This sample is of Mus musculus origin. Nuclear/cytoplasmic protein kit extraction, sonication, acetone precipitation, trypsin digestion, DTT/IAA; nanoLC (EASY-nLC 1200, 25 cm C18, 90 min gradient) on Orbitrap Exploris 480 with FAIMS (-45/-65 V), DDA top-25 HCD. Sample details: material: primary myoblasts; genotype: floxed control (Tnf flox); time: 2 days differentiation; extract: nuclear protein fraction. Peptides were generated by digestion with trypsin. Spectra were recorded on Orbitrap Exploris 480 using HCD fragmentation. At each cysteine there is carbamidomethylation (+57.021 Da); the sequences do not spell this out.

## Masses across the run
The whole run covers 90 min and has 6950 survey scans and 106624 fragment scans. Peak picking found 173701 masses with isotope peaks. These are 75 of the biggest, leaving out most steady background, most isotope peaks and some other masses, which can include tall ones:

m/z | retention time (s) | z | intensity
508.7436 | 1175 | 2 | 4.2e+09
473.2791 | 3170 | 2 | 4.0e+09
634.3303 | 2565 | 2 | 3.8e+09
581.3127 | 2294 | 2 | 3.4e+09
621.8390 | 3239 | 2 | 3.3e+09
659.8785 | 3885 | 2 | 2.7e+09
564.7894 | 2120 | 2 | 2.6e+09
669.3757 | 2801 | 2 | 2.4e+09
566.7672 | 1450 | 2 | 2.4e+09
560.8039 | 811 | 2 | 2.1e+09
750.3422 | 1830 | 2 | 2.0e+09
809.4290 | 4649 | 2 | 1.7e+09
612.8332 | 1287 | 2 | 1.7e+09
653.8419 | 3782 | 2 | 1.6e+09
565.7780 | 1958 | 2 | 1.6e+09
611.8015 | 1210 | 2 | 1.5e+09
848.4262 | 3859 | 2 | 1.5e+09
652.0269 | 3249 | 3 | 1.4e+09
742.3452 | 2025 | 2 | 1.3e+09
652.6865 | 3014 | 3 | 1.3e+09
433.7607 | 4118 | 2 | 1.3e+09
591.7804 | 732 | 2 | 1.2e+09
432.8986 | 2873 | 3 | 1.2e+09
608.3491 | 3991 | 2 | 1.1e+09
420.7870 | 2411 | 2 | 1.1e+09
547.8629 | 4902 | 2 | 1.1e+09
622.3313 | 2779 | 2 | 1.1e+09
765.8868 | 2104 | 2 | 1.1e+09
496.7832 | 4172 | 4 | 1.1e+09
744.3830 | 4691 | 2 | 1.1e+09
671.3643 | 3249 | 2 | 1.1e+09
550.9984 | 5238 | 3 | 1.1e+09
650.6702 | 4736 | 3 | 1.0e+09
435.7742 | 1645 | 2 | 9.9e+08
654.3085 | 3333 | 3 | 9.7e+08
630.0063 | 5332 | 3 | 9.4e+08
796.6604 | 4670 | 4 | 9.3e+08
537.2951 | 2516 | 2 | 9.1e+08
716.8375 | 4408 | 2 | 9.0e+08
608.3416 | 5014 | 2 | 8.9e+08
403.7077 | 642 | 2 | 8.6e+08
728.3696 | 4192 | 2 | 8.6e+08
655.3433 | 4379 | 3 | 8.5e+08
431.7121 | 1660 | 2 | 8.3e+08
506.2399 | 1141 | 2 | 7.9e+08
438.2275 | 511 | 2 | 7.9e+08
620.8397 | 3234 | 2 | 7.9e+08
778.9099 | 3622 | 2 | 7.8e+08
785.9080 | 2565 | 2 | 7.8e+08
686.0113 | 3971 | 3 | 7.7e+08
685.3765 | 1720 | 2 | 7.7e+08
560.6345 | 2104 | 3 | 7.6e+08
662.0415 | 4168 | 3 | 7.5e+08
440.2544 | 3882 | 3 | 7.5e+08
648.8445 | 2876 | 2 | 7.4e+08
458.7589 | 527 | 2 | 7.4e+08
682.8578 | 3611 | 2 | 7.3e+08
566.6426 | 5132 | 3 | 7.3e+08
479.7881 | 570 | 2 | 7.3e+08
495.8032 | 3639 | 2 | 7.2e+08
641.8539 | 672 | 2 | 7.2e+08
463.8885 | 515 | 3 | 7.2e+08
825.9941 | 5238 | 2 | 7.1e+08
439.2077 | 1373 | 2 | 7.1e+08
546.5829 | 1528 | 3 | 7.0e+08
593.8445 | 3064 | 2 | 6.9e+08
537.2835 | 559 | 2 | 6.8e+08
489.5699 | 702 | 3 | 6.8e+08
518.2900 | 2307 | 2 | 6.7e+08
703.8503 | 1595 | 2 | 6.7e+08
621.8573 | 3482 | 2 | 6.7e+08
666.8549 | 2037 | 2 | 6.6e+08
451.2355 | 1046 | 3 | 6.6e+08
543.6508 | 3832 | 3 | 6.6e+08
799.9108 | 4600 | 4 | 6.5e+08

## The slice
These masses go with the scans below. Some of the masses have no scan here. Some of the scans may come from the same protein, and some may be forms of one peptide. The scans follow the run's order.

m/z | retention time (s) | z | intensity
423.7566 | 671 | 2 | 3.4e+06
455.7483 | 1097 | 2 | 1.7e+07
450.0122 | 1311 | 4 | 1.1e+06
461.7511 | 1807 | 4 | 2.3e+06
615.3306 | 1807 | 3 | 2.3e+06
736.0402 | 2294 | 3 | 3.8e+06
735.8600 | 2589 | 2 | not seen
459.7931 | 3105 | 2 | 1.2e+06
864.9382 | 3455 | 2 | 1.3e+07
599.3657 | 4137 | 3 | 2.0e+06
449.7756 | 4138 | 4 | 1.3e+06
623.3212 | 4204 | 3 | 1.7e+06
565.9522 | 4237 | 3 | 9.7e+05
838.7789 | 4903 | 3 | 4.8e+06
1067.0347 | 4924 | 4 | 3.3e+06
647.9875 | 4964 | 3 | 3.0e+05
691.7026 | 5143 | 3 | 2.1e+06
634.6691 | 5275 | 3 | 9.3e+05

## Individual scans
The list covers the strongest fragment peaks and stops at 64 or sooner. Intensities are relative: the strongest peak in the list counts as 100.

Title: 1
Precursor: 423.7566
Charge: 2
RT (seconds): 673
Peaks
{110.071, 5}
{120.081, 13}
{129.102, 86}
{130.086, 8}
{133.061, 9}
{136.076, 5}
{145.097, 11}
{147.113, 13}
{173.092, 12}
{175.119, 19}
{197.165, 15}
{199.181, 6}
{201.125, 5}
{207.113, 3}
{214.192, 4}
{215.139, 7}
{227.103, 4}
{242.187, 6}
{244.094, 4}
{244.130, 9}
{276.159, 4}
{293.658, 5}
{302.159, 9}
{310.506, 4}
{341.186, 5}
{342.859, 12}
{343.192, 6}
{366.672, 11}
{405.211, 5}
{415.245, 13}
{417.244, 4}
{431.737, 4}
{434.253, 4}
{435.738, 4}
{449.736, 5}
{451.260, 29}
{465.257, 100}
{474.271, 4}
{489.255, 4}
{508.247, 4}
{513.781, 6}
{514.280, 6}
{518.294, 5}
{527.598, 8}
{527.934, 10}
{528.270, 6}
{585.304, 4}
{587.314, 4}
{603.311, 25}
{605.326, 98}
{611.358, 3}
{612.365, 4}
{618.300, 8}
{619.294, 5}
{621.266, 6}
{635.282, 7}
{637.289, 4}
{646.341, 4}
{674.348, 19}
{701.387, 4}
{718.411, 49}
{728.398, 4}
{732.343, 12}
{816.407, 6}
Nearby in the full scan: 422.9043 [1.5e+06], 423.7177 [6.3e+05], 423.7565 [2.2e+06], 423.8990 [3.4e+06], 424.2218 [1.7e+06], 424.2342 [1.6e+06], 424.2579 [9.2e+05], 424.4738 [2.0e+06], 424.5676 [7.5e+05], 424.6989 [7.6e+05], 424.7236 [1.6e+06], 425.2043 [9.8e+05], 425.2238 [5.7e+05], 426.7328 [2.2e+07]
Matched peaks:
* 175.119 = y1+ +R
* 405.211 = y3+ +TE
* 518.294 = y4+ +I
* 605.326 = y5+ +S
* 718.411 = y6+ +I
* 242.187 = b2+ +KI
* 587.314 = y5-H2O+
* 701.387 = y6-NH3+
* 214.192 = a2+
* 415.245 = precursor-NH3++
Best match: KISITER
ID confidence: very likely
Other contenders: none

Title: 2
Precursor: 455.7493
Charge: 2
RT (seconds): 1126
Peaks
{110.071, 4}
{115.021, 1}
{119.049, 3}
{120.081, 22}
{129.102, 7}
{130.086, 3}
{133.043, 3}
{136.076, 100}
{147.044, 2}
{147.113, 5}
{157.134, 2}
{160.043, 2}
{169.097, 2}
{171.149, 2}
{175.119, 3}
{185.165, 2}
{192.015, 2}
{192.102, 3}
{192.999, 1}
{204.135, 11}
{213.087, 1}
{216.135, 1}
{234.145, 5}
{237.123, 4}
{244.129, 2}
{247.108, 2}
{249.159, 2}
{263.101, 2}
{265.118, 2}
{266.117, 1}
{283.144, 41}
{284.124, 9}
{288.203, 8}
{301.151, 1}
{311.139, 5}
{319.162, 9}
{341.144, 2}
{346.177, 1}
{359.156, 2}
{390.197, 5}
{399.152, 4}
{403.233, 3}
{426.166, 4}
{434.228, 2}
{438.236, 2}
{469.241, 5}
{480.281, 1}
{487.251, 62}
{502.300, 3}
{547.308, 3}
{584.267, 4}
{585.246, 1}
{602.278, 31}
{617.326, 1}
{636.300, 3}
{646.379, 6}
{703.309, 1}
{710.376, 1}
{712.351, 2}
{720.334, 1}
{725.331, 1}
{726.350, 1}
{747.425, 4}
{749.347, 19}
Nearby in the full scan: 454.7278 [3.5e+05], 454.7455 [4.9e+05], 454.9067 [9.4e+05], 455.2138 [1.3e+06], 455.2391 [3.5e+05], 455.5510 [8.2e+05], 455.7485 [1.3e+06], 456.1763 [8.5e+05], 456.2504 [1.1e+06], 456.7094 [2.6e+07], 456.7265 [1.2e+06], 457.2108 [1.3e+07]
Matched peaks:
* 147.113 = y1+ +K
* 234.145 = y2+ +S
* 434.228 = y4+ +AE
* 547.308 = y5+ +L
* 646.379 = y6+ +V
* 747.425 = y7+ +T
* 265.118 = b2+ +YT
* 129.102 = y1-H2O+
* 130.086 = y1-NH3+
* 216.135 = y2-H2O+
* 247.108 = b2-H2O+
* 346.177 = b3-H2O+
* 237.123 = a2+
* 136.076 = Y immonium
Best match: YTVLAESK
ID confidence: near certain
Other contenders: none

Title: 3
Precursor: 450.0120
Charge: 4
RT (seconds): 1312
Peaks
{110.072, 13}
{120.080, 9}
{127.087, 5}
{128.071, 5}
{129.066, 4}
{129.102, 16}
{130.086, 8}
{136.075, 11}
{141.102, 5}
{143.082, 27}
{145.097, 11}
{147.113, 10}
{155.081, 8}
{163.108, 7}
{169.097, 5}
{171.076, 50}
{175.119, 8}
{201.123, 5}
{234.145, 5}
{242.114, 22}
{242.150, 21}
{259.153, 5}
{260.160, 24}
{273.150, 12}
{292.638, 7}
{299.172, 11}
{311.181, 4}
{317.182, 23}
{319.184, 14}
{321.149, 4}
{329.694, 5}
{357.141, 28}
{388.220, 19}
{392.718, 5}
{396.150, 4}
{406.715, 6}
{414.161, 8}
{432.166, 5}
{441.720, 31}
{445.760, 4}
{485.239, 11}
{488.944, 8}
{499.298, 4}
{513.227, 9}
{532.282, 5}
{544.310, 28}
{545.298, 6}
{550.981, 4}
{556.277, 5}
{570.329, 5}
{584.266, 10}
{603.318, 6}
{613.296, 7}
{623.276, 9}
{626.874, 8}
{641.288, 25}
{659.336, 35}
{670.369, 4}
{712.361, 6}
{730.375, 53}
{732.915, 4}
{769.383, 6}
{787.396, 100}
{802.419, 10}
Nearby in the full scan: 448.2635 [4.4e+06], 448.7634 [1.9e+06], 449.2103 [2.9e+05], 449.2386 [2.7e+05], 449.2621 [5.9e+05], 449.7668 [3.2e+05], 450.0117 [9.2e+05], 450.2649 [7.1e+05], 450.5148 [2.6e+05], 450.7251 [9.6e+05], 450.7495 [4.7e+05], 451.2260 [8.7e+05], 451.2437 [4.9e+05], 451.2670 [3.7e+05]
Matched peaks:
* 147.113 = y1+ +K
* 234.145 = y2+ +S
* 570.329 = y10++
* 626.874 = y11++ +L
* 311.181 = b3+ +RGP
* 545.298 = b5+ +PH
* 273.150 = b5++
* 329.694 = b6++ +L
* 732.915 = b13++
* 488.944 = b13+++
* 550.981 = b15+++ +VS
* 129.102 = y1-H2O+
* 130.086 = y1-NH3+
* 445.760 = precursor-NH3++++
* 110.072 = H immonium
Best match: RGPPHLQIRPPNTVSK
ID confidence: very likely
Other contenders: none

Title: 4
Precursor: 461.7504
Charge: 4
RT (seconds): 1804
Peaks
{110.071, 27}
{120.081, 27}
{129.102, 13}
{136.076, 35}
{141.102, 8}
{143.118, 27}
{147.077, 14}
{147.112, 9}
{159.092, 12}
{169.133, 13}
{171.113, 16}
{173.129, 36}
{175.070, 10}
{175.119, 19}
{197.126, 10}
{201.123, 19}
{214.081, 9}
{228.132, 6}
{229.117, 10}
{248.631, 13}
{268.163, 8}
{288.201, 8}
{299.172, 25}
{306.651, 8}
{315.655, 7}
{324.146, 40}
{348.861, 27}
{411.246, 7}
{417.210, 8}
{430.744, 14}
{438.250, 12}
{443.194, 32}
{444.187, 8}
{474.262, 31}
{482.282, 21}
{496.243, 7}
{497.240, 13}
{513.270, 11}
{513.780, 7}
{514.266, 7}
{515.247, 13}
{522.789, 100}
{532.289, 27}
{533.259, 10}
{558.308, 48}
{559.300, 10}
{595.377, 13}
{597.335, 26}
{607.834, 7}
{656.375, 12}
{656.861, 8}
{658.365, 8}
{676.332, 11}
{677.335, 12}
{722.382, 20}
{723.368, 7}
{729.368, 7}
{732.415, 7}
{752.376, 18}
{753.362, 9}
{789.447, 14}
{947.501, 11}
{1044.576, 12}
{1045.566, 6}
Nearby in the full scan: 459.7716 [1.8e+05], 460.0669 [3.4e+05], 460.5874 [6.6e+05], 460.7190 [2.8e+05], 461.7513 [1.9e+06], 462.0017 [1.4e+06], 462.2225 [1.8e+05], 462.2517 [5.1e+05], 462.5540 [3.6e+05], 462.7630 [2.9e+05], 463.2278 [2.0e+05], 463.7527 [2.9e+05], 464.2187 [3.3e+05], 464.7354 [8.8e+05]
Matched peaks:
* 175.119 = y1+ +R
* 411.246 = y3+ +HV
* 482.282 = y4+ +A
* 595.377 = y5+ +L
* 732.415 = y6+ +H
* 789.447 = y7+ +G
* 430.744 = y8++ +A
* 947.501 = y9+ +S
* 474.262 = y9++
* 1044.576 = y10+ +P
* 522.789 = y10++
* 348.861 = y10+++
* 558.308 = y11++ +A
* 607.834 = y12++ +V
* 656.375 = y13++ +P
* 175.070 = b2+ +SS
* 533.259 = b6+
* 729.368 = b8+ +PV
* 513.780 = y10-H2O++
* 514.266 = y10-NH3++
* 214.081 = b3-H2O+
* 515.247 = b6-H2O+
* 147.077 = a2+
* 143.118 = int. GL-CO
* 169.133 = int. PV-CO
* 171.113 = int. GL
* 173.129 = int. LS-CO
* 197.126 = int. PV
* 201.123 = int. LS
* 268.163 = int. PVA
* 110.071 = H immonium
Best match: SSGLSTPVAPSAGHLAHVR
ID confidence: near certain
Other contenders: none

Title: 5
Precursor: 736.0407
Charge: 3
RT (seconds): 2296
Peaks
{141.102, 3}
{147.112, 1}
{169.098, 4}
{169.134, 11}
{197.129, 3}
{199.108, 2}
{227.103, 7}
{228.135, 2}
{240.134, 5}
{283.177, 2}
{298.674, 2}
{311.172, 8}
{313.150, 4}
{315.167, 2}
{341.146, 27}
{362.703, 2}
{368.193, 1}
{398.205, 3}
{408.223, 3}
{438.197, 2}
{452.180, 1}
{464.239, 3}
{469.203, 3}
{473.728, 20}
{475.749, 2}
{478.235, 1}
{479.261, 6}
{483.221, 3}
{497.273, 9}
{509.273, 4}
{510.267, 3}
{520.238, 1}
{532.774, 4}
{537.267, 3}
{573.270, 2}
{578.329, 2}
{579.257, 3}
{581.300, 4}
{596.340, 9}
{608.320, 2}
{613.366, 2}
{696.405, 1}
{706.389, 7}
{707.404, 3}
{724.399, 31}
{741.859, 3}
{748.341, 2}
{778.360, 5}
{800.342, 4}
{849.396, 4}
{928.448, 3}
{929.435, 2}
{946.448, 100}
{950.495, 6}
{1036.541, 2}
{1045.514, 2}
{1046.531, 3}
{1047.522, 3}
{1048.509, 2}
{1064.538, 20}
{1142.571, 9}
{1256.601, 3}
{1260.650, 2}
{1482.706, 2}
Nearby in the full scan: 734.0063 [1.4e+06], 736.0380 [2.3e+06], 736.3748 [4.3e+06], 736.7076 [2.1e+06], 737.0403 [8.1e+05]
Matched peaks:
* 147.112 = y1+ +K
* 464.239 = y4+ +TTD
* 579.257 = y5+ +D
* 778.360 = y7+ +AQ
* 849.396 = y8+ +A
* 946.448 = y9+ +P
* 473.728 = y9++
* 1045.514 = y10+ +V
* 1142.571 = y11+ +P
* 1256.601 = y12+ +N
* 1482.706 = y14+ +PE
* 741.859 = y14++
* 169.098 = b2+ +PA
* 240.134 = b3+ +A
* 311.172 = b4+ +A
* 398.205 = b5+ +S
* 497.273 = b6+ +V
* 596.340 = b7+ +V
* 724.399 = b8+ +Q
* 950.495 = b10+ +PE
* 1064.538 = b11+ +N
* 1260.650 = b13+ +PV
* 928.448 = y9-H2O+
* 479.261 = b6-H2O+
* 578.329 = b7-H2O+
* 706.389 = b8-H2O+
* 1046.531 = b11-H2O+
* 1047.522 = b11-NH3+
* 141.102 = a2+
* 283.177 = a4+
* 696.405 = a8+
* 1036.541 = a11+
* 169.134 = int. PV-CO
* 197.129 = int. PV
* 199.108 = int. PE-CO
* 227.103 = int. PE
* 228.135 = int. VQ
* 341.146 = int. PEN
* 368.193 = int. PAAQ
* 408.223 = int. NPVP
* 438.197 = int. PENP
* 469.203 = int. QPEN
* 483.221 = int. PAAQD
* 537.267 = int. PENPV
Best match: PAAASVVQPENPVPAAQDTTDK
ID confidence: near certain
Other contenders: none

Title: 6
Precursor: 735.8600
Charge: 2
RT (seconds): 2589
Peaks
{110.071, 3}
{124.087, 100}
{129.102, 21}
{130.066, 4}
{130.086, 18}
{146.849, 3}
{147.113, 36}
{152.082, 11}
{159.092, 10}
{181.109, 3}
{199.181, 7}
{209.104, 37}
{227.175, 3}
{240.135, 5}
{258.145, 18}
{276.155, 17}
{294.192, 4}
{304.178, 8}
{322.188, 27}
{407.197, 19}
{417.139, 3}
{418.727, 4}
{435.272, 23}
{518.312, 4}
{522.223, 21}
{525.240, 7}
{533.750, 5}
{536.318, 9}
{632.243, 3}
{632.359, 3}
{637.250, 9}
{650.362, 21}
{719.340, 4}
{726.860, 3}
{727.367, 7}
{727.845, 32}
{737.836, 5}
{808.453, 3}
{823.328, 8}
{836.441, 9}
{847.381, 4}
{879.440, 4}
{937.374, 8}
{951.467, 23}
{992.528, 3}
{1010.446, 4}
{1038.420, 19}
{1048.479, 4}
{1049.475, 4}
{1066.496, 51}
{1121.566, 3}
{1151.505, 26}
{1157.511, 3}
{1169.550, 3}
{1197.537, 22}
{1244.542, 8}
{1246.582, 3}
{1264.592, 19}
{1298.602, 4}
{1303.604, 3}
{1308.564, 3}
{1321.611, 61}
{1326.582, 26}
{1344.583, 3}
Matched peaks:
* 147.113 = y1+ +K
* 276.155 = y2+ +E
* 847.381 = y7+
* 1010.446 = y8+ +Y
* 1157.511 = y9+ +F
* 1244.542 = y10+ +S
* 227.175 = b2+ +LL
* 129.102 = y1-H2O+
* 130.086 = y1-NH3+
* 258.145 = y2-H2O+
* 199.181 = a2+
* 726.860 = precursor-H2O++
Best match: LLSFYEQQEGEK
ID confidence: very likely
Other contenders: none

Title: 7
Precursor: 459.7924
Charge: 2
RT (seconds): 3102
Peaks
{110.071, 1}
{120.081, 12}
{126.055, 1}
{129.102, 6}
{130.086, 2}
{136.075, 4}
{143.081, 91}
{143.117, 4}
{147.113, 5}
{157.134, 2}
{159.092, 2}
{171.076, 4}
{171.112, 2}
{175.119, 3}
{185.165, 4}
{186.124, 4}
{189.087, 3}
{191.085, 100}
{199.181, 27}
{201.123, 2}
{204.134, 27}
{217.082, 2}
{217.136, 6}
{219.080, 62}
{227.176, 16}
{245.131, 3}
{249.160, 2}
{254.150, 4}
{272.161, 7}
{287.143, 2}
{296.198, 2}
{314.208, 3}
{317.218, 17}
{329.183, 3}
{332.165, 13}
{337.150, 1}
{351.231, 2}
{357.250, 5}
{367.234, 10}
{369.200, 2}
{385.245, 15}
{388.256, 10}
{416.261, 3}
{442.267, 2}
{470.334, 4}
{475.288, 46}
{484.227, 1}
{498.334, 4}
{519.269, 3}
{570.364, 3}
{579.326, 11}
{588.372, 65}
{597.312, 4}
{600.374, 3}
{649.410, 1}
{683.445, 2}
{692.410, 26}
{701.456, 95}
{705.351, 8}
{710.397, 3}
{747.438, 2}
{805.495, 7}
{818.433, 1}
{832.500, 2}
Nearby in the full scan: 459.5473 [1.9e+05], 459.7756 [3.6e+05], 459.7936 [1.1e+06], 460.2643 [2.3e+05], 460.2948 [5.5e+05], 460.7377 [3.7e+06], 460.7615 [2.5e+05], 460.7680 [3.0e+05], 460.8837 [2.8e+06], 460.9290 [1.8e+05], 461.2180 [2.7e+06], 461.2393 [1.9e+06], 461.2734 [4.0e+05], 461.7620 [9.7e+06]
Matched peaks:
* 175.119 = y1+ +R
* 416.261 = y3+ +IQ
* 579.326 = y4+ +Y
* 692.410 = y5+ +L
* 805.495 = y6+ +L
* 227.176 = b2+ +IL
* 199.181 = a2+
* 136.075 = Y immonium
Best match: ILLYIQR
ID confidence: very likely
Other contenders: none
Probable second peptide in the scan: SMLLSAIGK/2 at m/z 460.27, with y1+ 147.113, y2+ 204.134, b2+ 219.080, y3+ 317.218, b3+ 332.165, y4+ 388.256, y5+ 475.288, y6+ 588.372, y7+ 701.456, y8+ 832.500

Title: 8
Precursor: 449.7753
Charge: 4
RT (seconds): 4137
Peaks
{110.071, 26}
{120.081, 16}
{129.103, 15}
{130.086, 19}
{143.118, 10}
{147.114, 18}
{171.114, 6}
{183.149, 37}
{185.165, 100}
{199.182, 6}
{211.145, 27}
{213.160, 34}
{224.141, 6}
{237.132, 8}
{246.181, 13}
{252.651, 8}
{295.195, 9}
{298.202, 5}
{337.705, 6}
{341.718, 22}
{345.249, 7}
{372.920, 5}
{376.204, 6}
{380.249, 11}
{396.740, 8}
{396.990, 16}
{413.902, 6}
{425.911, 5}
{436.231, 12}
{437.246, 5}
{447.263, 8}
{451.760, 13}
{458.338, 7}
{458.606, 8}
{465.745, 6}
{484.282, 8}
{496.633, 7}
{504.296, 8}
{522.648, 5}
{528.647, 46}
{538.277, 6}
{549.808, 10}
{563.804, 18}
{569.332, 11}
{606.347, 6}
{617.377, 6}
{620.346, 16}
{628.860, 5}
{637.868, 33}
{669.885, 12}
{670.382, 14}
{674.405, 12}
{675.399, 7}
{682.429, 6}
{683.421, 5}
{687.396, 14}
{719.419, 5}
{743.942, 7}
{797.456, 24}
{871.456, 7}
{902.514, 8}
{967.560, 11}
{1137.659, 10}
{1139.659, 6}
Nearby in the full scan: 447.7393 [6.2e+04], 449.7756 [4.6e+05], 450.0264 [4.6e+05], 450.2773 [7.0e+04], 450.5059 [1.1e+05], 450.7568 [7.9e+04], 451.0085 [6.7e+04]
Matched peaks:
* 147.114 = y1+ +K
* 246.181 = y2+ +V
* 345.249 = y3+ +V
* 458.338 = y4+ +L
* 298.202 = y5++ +H
* 682.429 = y6+ +S
* 341.718 = y6++
* 797.456 = y7+ +D
* 967.560 = y9+ +GI
* 484.282 = y9++
* 1137.659 = y11+ +GL
* 569.332 = y11++
* 637.868 = y12++ +H
* 687.396 = y13++ +V
* 458.606 = y13+++
* 743.942 = y14++ +I
* 528.647 = y15+++ +P
* 396.740 = y15++++
* 213.160 = b2+ +VL
* 669.885 = b13++
* 129.103 = y1-H2O+
* 130.086 = y1-NH3+
* 447.263 = y8-NH3++
* 628.860 = y12-H2O++
* 185.165 = a2+
* 143.118 = int. GL-CO
* 171.114 = int. GL
* 183.149 = int. LP-CO
* 211.145 = int. LP
* 504.296 = int. PIVHG
* 617.377 = int. PIVHGL
* 110.071 = H immonium
* 670.382 = b13++ 13C
Best match: VLPIVHGLGIDSHLVVK
ID confidence: near certain
Other contenders: none

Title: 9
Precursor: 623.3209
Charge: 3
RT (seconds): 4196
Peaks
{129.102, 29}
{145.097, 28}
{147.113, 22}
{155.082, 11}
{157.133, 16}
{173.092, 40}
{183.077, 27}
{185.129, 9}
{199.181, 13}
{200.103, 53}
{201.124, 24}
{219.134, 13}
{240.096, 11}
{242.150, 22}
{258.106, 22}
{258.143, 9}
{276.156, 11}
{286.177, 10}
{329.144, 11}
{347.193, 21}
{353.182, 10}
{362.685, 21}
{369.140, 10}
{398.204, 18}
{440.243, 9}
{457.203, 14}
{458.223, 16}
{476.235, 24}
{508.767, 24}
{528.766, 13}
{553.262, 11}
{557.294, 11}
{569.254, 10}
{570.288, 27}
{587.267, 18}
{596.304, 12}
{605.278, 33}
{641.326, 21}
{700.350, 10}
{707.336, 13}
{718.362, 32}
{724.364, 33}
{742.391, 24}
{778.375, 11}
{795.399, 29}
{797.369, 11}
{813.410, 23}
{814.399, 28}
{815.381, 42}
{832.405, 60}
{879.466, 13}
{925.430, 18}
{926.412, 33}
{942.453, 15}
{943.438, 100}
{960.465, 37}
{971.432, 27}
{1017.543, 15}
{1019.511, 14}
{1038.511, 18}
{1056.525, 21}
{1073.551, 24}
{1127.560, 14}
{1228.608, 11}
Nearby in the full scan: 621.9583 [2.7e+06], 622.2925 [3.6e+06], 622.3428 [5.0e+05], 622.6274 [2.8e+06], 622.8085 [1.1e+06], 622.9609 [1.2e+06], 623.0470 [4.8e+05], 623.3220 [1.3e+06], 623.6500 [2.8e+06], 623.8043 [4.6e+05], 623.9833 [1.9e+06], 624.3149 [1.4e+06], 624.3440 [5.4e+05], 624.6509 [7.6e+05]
Matched peaks:
* 147.113 = y1+ +K
* 276.156 = y2+ +E
* 347.193 = y3+ +A
* 476.235 = y4+ +E
* 605.278 = y5+ +E
* 718.362 = y6+ +L
* 832.405 = y7+ +N
* 960.465 = y8+ +Q
* 1073.551 = y9+ +L
* 200.103 = b2+ +AQ
* 329.144 = b3+ +E
* 457.203 = b4+ +Q
* 570.288 = b5+ +L
* 641.326 = b6+ +A
* 724.364 = b7+ +T[Dehydrated]
* 795.399 = b8+ +A
* 129.102 = y1-H2O+
* 258.143 = y2-H2O+
* 458.223 = y4-H2O+
* 587.267 = y5-H2O+
* 700.350 = y6-H2O+
* 814.399 = y7-H2O+
* 815.381 = y7-NH3+
* 942.453 = y8-H2O+
* 943.438 = y8-NH3+
* 1056.525 = y9-NH3+
* 528.766 = y9-NH3++
* 1127.560 = y10-NH3+
* 183.077 = b2-NH3+
* 553.262 = b5-NH3+
* 707.336 = b7-NH3+
* 778.375 = b8-NH3+
* 1019.511 = b10-NH3+
* 155.082 = int. AT[Dehydrated]
* 157.133 = int. LA-CO
* 185.129 = int. LA
* 240.096 = int. QE-H2O
* 242.150 = int. QL
* 258.106 = int. QE
Best match: AQEQLAT[Dehydrated]ALQNLEEAEK
ID confidence: very likely
Other contenders: none

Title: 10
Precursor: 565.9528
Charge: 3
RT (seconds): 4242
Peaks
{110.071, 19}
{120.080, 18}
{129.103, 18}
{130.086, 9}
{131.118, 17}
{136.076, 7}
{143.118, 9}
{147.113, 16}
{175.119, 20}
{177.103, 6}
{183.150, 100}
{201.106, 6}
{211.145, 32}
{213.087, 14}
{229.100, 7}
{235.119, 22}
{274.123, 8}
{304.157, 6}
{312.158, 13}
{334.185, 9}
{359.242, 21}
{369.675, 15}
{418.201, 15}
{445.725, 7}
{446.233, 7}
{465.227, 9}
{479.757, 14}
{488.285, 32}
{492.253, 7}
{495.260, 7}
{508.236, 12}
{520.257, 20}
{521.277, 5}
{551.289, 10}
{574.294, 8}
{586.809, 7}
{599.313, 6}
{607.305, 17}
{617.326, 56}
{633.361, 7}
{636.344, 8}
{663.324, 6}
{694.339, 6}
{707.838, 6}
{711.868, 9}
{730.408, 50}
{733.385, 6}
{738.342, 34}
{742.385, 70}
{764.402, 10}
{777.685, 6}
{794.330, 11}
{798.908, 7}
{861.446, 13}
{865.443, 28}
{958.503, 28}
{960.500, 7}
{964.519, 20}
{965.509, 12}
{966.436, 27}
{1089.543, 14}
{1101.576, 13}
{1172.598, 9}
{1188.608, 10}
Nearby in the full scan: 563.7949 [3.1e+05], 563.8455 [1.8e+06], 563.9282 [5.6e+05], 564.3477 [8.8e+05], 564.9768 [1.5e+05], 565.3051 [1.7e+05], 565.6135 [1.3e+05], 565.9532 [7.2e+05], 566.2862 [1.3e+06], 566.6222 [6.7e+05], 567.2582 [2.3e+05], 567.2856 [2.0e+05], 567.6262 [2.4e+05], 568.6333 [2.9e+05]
Matched peaks:
* 175.119 = y1+ +R
* 359.242 = y3+ +AL
* 488.285 = y4+ +E
* 617.326 = y5+ +E
* 730.408 = y6+ +L
* 861.446 = y7+ +M
* 958.503 = y8+ +P
* 479.757 = y8++
* 1089.543 = y9+ +M
* 1188.608 = y10+ +V
* 711.868 = y12++ +PH
* 274.123 = b2+ +LC
* 508.236 = b4+ +PH
* 607.305 = b5+ +V
* 304.157 = b5++
* 738.342 = b6+ +M
* 369.675 = b6++
* 418.201 = b7++ +P
* 966.436 = b8+ +M
* 599.313 = y5-H2O+
* 201.106 = int. MP-CO
* 229.100 = int. MP
* 235.119 = int. PH
* 334.185 = int. PHV
* 465.227 = int. PHVM
* 110.071 = H immonium
Best match: LCPHVMPMLEEALR
ID confidence: near certain
Other contenders: none

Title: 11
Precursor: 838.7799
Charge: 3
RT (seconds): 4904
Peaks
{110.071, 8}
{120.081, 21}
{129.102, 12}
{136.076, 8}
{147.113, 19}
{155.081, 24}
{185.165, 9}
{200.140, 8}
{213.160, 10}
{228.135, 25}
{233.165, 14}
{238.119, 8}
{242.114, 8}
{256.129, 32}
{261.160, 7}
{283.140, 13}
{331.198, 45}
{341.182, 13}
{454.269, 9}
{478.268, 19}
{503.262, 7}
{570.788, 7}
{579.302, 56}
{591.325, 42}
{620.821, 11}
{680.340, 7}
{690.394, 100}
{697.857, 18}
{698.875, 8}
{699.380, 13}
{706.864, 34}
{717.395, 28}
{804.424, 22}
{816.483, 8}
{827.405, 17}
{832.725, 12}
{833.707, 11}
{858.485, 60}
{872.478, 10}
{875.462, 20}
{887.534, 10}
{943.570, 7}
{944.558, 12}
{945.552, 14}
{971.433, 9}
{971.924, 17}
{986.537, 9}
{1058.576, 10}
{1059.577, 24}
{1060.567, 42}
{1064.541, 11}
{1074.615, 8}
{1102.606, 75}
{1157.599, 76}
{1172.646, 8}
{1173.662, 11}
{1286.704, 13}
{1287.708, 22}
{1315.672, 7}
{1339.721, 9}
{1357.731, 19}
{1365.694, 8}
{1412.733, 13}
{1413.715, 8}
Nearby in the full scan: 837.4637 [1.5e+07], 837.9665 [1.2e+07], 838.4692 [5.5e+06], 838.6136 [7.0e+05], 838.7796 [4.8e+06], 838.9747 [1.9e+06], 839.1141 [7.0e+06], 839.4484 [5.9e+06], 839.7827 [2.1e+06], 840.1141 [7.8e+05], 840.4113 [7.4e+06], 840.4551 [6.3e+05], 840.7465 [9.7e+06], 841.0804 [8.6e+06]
Matched peaks:
* 147.113 = y1+ +K
* 331.198 = y3+ +PS
* 478.268 = y4+ +F
* 717.395 = y7+ +PAA
* 804.424 = y8+ +S
* 875.462 = y9+ +A
* 1157.599 = y12+ +PGQ
* 579.302 = y12++
* 1315.672 = y14+ +GT
* 1412.733 = y15+ +P
* 706.864 = y15++
* 242.114 = b2+ +[Acetyl]-AQ
* 341.182 = b3+ +V
* 454.269 = b4+ +L
* 591.325 = b5+ +H
* 690.394 = b6+ +V
* 858.485 = b8+ +PA
* 1102.606 = b10+ +PF
* 1357.731 = b13+ +PGT
* 129.102 = y1-H2O+
* 699.380 = y7-H2O+
* 570.788 = y12-NH3++
* 620.821 = y13-H2O++
* 697.857 = y15-H2O++
* 1339.721 = b13-H2O+
* 1074.615 = a10+
* 155.081 = int. PG
* 185.165 = int. VL-CO
* 200.140 = int. QV-CO
* 213.160 = int. VL
* 228.135 = int. QV
* 238.119 = int. PGT-H2O
* 256.129 = int. PGT
* 283.140 = int. PGQ
* 110.071 = H immonium
* 120.081 = F immonium
Best match: [Acetyl]-AQVLHVPAPFPGTPGQASPAAFPSK
ID confidence: near certain
Other contenders: none

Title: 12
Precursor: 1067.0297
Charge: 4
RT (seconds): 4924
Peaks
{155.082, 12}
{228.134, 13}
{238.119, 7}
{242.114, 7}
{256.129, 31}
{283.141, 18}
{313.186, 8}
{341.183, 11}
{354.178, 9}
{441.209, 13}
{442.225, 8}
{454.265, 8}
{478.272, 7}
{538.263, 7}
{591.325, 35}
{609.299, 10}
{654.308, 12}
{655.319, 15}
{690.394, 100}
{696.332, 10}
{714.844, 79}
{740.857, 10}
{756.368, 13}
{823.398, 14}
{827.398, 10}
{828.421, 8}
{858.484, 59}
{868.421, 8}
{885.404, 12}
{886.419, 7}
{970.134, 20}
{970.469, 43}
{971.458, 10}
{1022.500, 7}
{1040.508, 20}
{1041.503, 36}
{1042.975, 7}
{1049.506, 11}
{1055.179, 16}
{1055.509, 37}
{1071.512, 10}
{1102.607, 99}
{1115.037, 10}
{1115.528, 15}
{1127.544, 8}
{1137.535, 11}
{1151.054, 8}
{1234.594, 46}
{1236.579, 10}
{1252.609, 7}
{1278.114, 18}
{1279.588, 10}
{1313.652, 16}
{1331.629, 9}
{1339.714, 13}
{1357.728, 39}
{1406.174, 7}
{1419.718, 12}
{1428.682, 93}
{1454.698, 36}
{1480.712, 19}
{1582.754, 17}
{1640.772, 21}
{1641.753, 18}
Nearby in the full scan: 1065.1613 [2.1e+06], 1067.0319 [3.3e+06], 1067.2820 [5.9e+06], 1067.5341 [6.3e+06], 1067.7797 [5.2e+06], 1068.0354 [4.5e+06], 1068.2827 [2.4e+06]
Against scan 11, the neutral mass is about 1750.77 Da heavier. Recurring here: scan 11's b2+, b3+, b4+, b5+, b6+, b8+, b10+ and b13+. Moved by the same mass, divided by the ion's charge: that scan's y12++ to 1454.698 (y27++ here).
Matched peaks:
* 655.319 = y5+
* 756.368 = y6+ +T
* 885.404 = y7+ +E
* 1071.512 = y9+ +SV
* 1331.629 = y11+ +PY
* 1428.682 = y12+ +P
* 714.844 = y12++
* 1640.772 = y14+ +PD
* 1041.503 = y18++
* 1115.037 = y19++ +F
* 823.398 = y22+++ +PAA
* 1278.114 = y23++ +S
* 1406.174 = y26++ +GQA
* 1454.698 = y27++ +P
* 970.134 = y27+++
* 1055.179 = y30+++ +PGT
* 242.114 = b2+ +[Acetyl]-AQ
* 341.183 = b3+ +V
* 454.265 = b4+ +L
* 591.325 = b5+ +H
* 690.394 = b6+ +V
* 858.484 = b8+ +PA
* 478.272 = b9++ +P
* 1102.607 = b10+ +F
* 1357.728 = b13+ +PGT
* 1339.714 = b13-H2O+
* 313.186 = a3+
* 155.082 = int. PG
* 228.134 = int. QV
* 238.119 = int. PGT-H2O
* 256.129 = int. PGT
* 283.141 = int. PGQ
* 354.178 = int. PGQA
* 441.209 = int. PGQAS
* 538.263 = int. PGTPGQ
* 654.308 = int. PSKEPD
* 970.469 = y27+++ 13C
* 1055.509 = y30+++ 13C
Best match: [Acetyl]-AQVLHVPAPFPGTPGQASPAAFPSKEPDPPYSVETPYGYR
ID confidence: near certain
Other contenders: none

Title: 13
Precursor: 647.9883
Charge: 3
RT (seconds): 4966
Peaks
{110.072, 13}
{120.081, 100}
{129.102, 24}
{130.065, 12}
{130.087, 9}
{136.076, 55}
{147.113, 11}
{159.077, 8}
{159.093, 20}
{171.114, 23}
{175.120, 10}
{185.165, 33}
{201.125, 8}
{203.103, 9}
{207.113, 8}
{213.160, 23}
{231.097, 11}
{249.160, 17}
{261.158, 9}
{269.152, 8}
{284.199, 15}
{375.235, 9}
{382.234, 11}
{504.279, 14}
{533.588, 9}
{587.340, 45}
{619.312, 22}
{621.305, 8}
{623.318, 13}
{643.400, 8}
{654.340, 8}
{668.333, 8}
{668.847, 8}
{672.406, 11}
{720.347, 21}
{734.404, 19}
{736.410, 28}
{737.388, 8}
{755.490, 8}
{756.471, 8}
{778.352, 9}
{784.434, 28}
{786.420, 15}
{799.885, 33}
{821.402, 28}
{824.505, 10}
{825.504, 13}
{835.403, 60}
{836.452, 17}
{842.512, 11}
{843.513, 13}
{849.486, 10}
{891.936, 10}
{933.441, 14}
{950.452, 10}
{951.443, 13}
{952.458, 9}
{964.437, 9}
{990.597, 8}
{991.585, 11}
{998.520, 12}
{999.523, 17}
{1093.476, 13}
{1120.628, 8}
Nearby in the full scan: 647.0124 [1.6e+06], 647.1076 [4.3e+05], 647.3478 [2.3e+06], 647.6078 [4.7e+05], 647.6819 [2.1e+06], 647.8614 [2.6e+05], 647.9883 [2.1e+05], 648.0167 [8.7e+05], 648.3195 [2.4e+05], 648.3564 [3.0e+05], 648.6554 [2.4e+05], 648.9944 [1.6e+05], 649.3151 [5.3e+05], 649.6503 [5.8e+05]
Matched peaks:
* 147.113 = y1+ +K
* 261.158 = y2+ +N
* 623.318 = y5+ +QSF
* 736.410 = y6+ +L
* 849.486 = y7+ +I
* 778.352 = b6+
* 964.437 = b7+ +W
* 1093.476 = b8+ +E
* 129.102 = y1-H2O+
* 130.087 = y1-NH3+
* 120.081 = F immonium
* 136.076 = Y immonium
* 159.093 = W immonium
Best match: KYQDWGWEILQSFNK
ID confidence: near certain
Other contenders: none

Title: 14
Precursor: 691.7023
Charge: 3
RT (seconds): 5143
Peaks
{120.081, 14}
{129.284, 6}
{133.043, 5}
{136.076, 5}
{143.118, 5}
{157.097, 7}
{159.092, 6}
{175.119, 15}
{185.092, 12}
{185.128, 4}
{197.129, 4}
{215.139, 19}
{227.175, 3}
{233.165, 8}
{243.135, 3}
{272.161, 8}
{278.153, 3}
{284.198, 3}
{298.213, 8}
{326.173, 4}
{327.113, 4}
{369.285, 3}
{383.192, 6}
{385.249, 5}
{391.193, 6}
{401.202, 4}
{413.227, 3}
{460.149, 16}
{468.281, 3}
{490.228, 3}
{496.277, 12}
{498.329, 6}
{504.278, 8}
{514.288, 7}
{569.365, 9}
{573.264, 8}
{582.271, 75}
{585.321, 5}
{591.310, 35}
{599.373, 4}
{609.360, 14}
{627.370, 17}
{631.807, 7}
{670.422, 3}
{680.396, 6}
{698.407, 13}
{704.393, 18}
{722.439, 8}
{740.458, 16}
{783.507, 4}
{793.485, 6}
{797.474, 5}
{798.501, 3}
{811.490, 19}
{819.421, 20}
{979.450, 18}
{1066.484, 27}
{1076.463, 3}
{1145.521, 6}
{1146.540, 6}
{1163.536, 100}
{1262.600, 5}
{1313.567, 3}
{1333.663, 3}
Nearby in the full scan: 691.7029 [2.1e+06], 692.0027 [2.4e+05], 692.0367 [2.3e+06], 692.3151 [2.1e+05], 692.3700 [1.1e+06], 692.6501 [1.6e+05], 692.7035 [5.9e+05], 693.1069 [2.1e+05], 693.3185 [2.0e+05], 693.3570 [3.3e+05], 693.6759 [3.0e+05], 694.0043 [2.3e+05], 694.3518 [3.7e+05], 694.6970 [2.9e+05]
Matched peaks:
* 175.119 = y1+ +R
* 391.193 = y3+ +TD
* 504.278 = y4+ +L
* 591.310 = y5+ +S
* 704.393 = y6+ +I
* 819.421 = y7+ +D
* 979.450 = y8+ +C
* 490.228 = y8++
* 1066.484 = y9+ +S
* 1163.536 = y10+ +P
* 582.271 = y10++
* 1262.600 = y11+ +V
* 631.807 = y11++
* 243.135 = b2+ +EI
* 401.202 = b4+ +TG
* 514.288 = b5+ +L
* 627.370 = b6+ +L
* 740.458 = b7+ +L
* 811.490 = b8+ +A
* 1145.521 = y10-H2O+
* 573.264 = y10-H2O++
* 326.173 = b3-H2O+
* 383.192 = b4-H2O+
* 496.277 = b5-H2O+
* 609.360 = b6-H2O+
* 722.439 = b7-H2O+
* 793.485 = b8-H2O+
* 215.139 = a2+
* 599.373 = a6+
* 157.097 = int. PS-CO
* 185.092 = int. PS
* 185.128 = int. LA
* 197.129 = int. VP
* 227.175 = int. LL
* 272.161 = int. ITG
* 284.198 = int. GLL
* 298.213 = int. LLA
* 460.149 = int. PSCD
* 133.043 = C(cam) immonium
Best match: EITGLLLAVPSCDISLTDR
ID confidence: near certain
Other contenders: none

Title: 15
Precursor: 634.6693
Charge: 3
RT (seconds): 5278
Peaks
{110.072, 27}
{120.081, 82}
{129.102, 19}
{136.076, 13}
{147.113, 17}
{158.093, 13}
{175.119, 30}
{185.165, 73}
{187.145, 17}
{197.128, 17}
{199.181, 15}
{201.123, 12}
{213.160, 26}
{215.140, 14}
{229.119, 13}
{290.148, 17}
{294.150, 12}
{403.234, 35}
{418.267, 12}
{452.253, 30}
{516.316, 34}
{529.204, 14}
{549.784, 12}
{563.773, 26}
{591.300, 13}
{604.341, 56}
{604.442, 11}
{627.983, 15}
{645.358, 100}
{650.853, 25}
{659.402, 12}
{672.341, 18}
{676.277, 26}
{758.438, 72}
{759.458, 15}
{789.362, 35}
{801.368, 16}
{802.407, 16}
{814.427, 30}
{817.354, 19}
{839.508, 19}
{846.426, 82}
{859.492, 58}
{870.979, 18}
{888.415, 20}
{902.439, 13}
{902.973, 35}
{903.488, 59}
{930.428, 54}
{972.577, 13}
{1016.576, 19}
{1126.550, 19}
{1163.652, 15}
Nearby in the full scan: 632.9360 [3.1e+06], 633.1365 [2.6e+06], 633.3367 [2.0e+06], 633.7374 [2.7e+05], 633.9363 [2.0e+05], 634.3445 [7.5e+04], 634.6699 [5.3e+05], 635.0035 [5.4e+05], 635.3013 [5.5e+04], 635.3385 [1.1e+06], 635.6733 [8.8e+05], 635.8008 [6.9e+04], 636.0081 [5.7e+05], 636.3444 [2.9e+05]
Matched peaks:
* 175.119 = y1+ +R
* 290.148 = y2+ +D
* 403.234 = y3+ +L
* 516.316 = y4+ +I
* 645.358 = y5+ +E
* 758.438 = y6+ +L
* 859.492 = y7+ +T
* 972.577 = y8+ +L
* 846.426 = y15++
* 672.341 = b7+
* 930.428 = b9+ +EE
* 158.093 = y1-NH3+
* 802.407 = y14-NH3++
* 1126.550 = b11-H2O+
Best match: IPASMTAEELTLEILDR
ID confidence: near certain
Other contenders: none

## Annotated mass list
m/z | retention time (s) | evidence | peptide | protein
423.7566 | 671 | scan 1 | KISITER | Kank2 (or a close relative)
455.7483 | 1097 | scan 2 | YTVLAESK | Sfswap
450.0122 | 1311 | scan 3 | RGPPHLQIRPPNTVSK | Man1b1
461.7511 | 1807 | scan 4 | SSGLSTPVAPSAGHLAHVR | Kank2
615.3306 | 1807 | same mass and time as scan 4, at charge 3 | SSGLSTPVAPSAGHLAHVR | Kank2
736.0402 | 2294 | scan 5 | PAAASVVQPENPVPAAQDTTDK | Kank2
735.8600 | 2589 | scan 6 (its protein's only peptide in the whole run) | LLSFYEQQEGEK | Ercc2 (rests on one peptide)
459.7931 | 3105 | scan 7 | ILLYIQR | Eif3l (or a close relative)
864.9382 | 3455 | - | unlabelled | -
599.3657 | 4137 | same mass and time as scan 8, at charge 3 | VLPIVHGLGIDSHLVVK | Arap1
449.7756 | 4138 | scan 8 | VLPIVHGLGIDSHLVVK | Arap1
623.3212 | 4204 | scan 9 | AQEQLAT[Dehydrated]ALQNLEEAEK | Tpm4
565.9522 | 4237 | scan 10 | LCPHVMPMLEEALR | Ipo4
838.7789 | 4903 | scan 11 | [Acetyl]-AQVLHVPAPFPGTPGQASPAAFPSK | Kank2
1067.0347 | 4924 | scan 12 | [Acetyl]-AQVLHVPAPFPGTPGQASPAAFPSKEPDPPYSVETPYGYR | Kank2
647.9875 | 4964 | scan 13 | KYQDWGWEILQSFNK | Man1b1
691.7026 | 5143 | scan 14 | EITGLLLAVPSCDISLTDR | Kank2
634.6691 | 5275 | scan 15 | IPASMTAEELTLEILDR | Arap1

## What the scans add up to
- Scans 1, 4, 5, 11, 12 and 14: 6 peptides of KN motif and ankyrin repeat domain-containing protein 2 (Kank2, Q8BX02). These scans cover residues 2-41, 173-191, 406-412, 430-451 and 778-796 of its 843 residues. 1 of the peptides could also come from a close relative.
- Scans 3 and 13: 2 peptides of Endoplasmic reticulum mannosyl-oligosaccharide 1,2-alpha-mannosidase (Man1b1, A2AJ15). These scans cover residues 122-137 and 574-588 of its 658 residues.
- Scans 8 and 15: 2 peptides of Arf-GAP with Rho-GAP domain, ANK repeat and PH domain-containing protein 1 (Arap1, Q4LDD4). These scans cover residues 1195-1211 and 1243-1259 of its 1452 residues.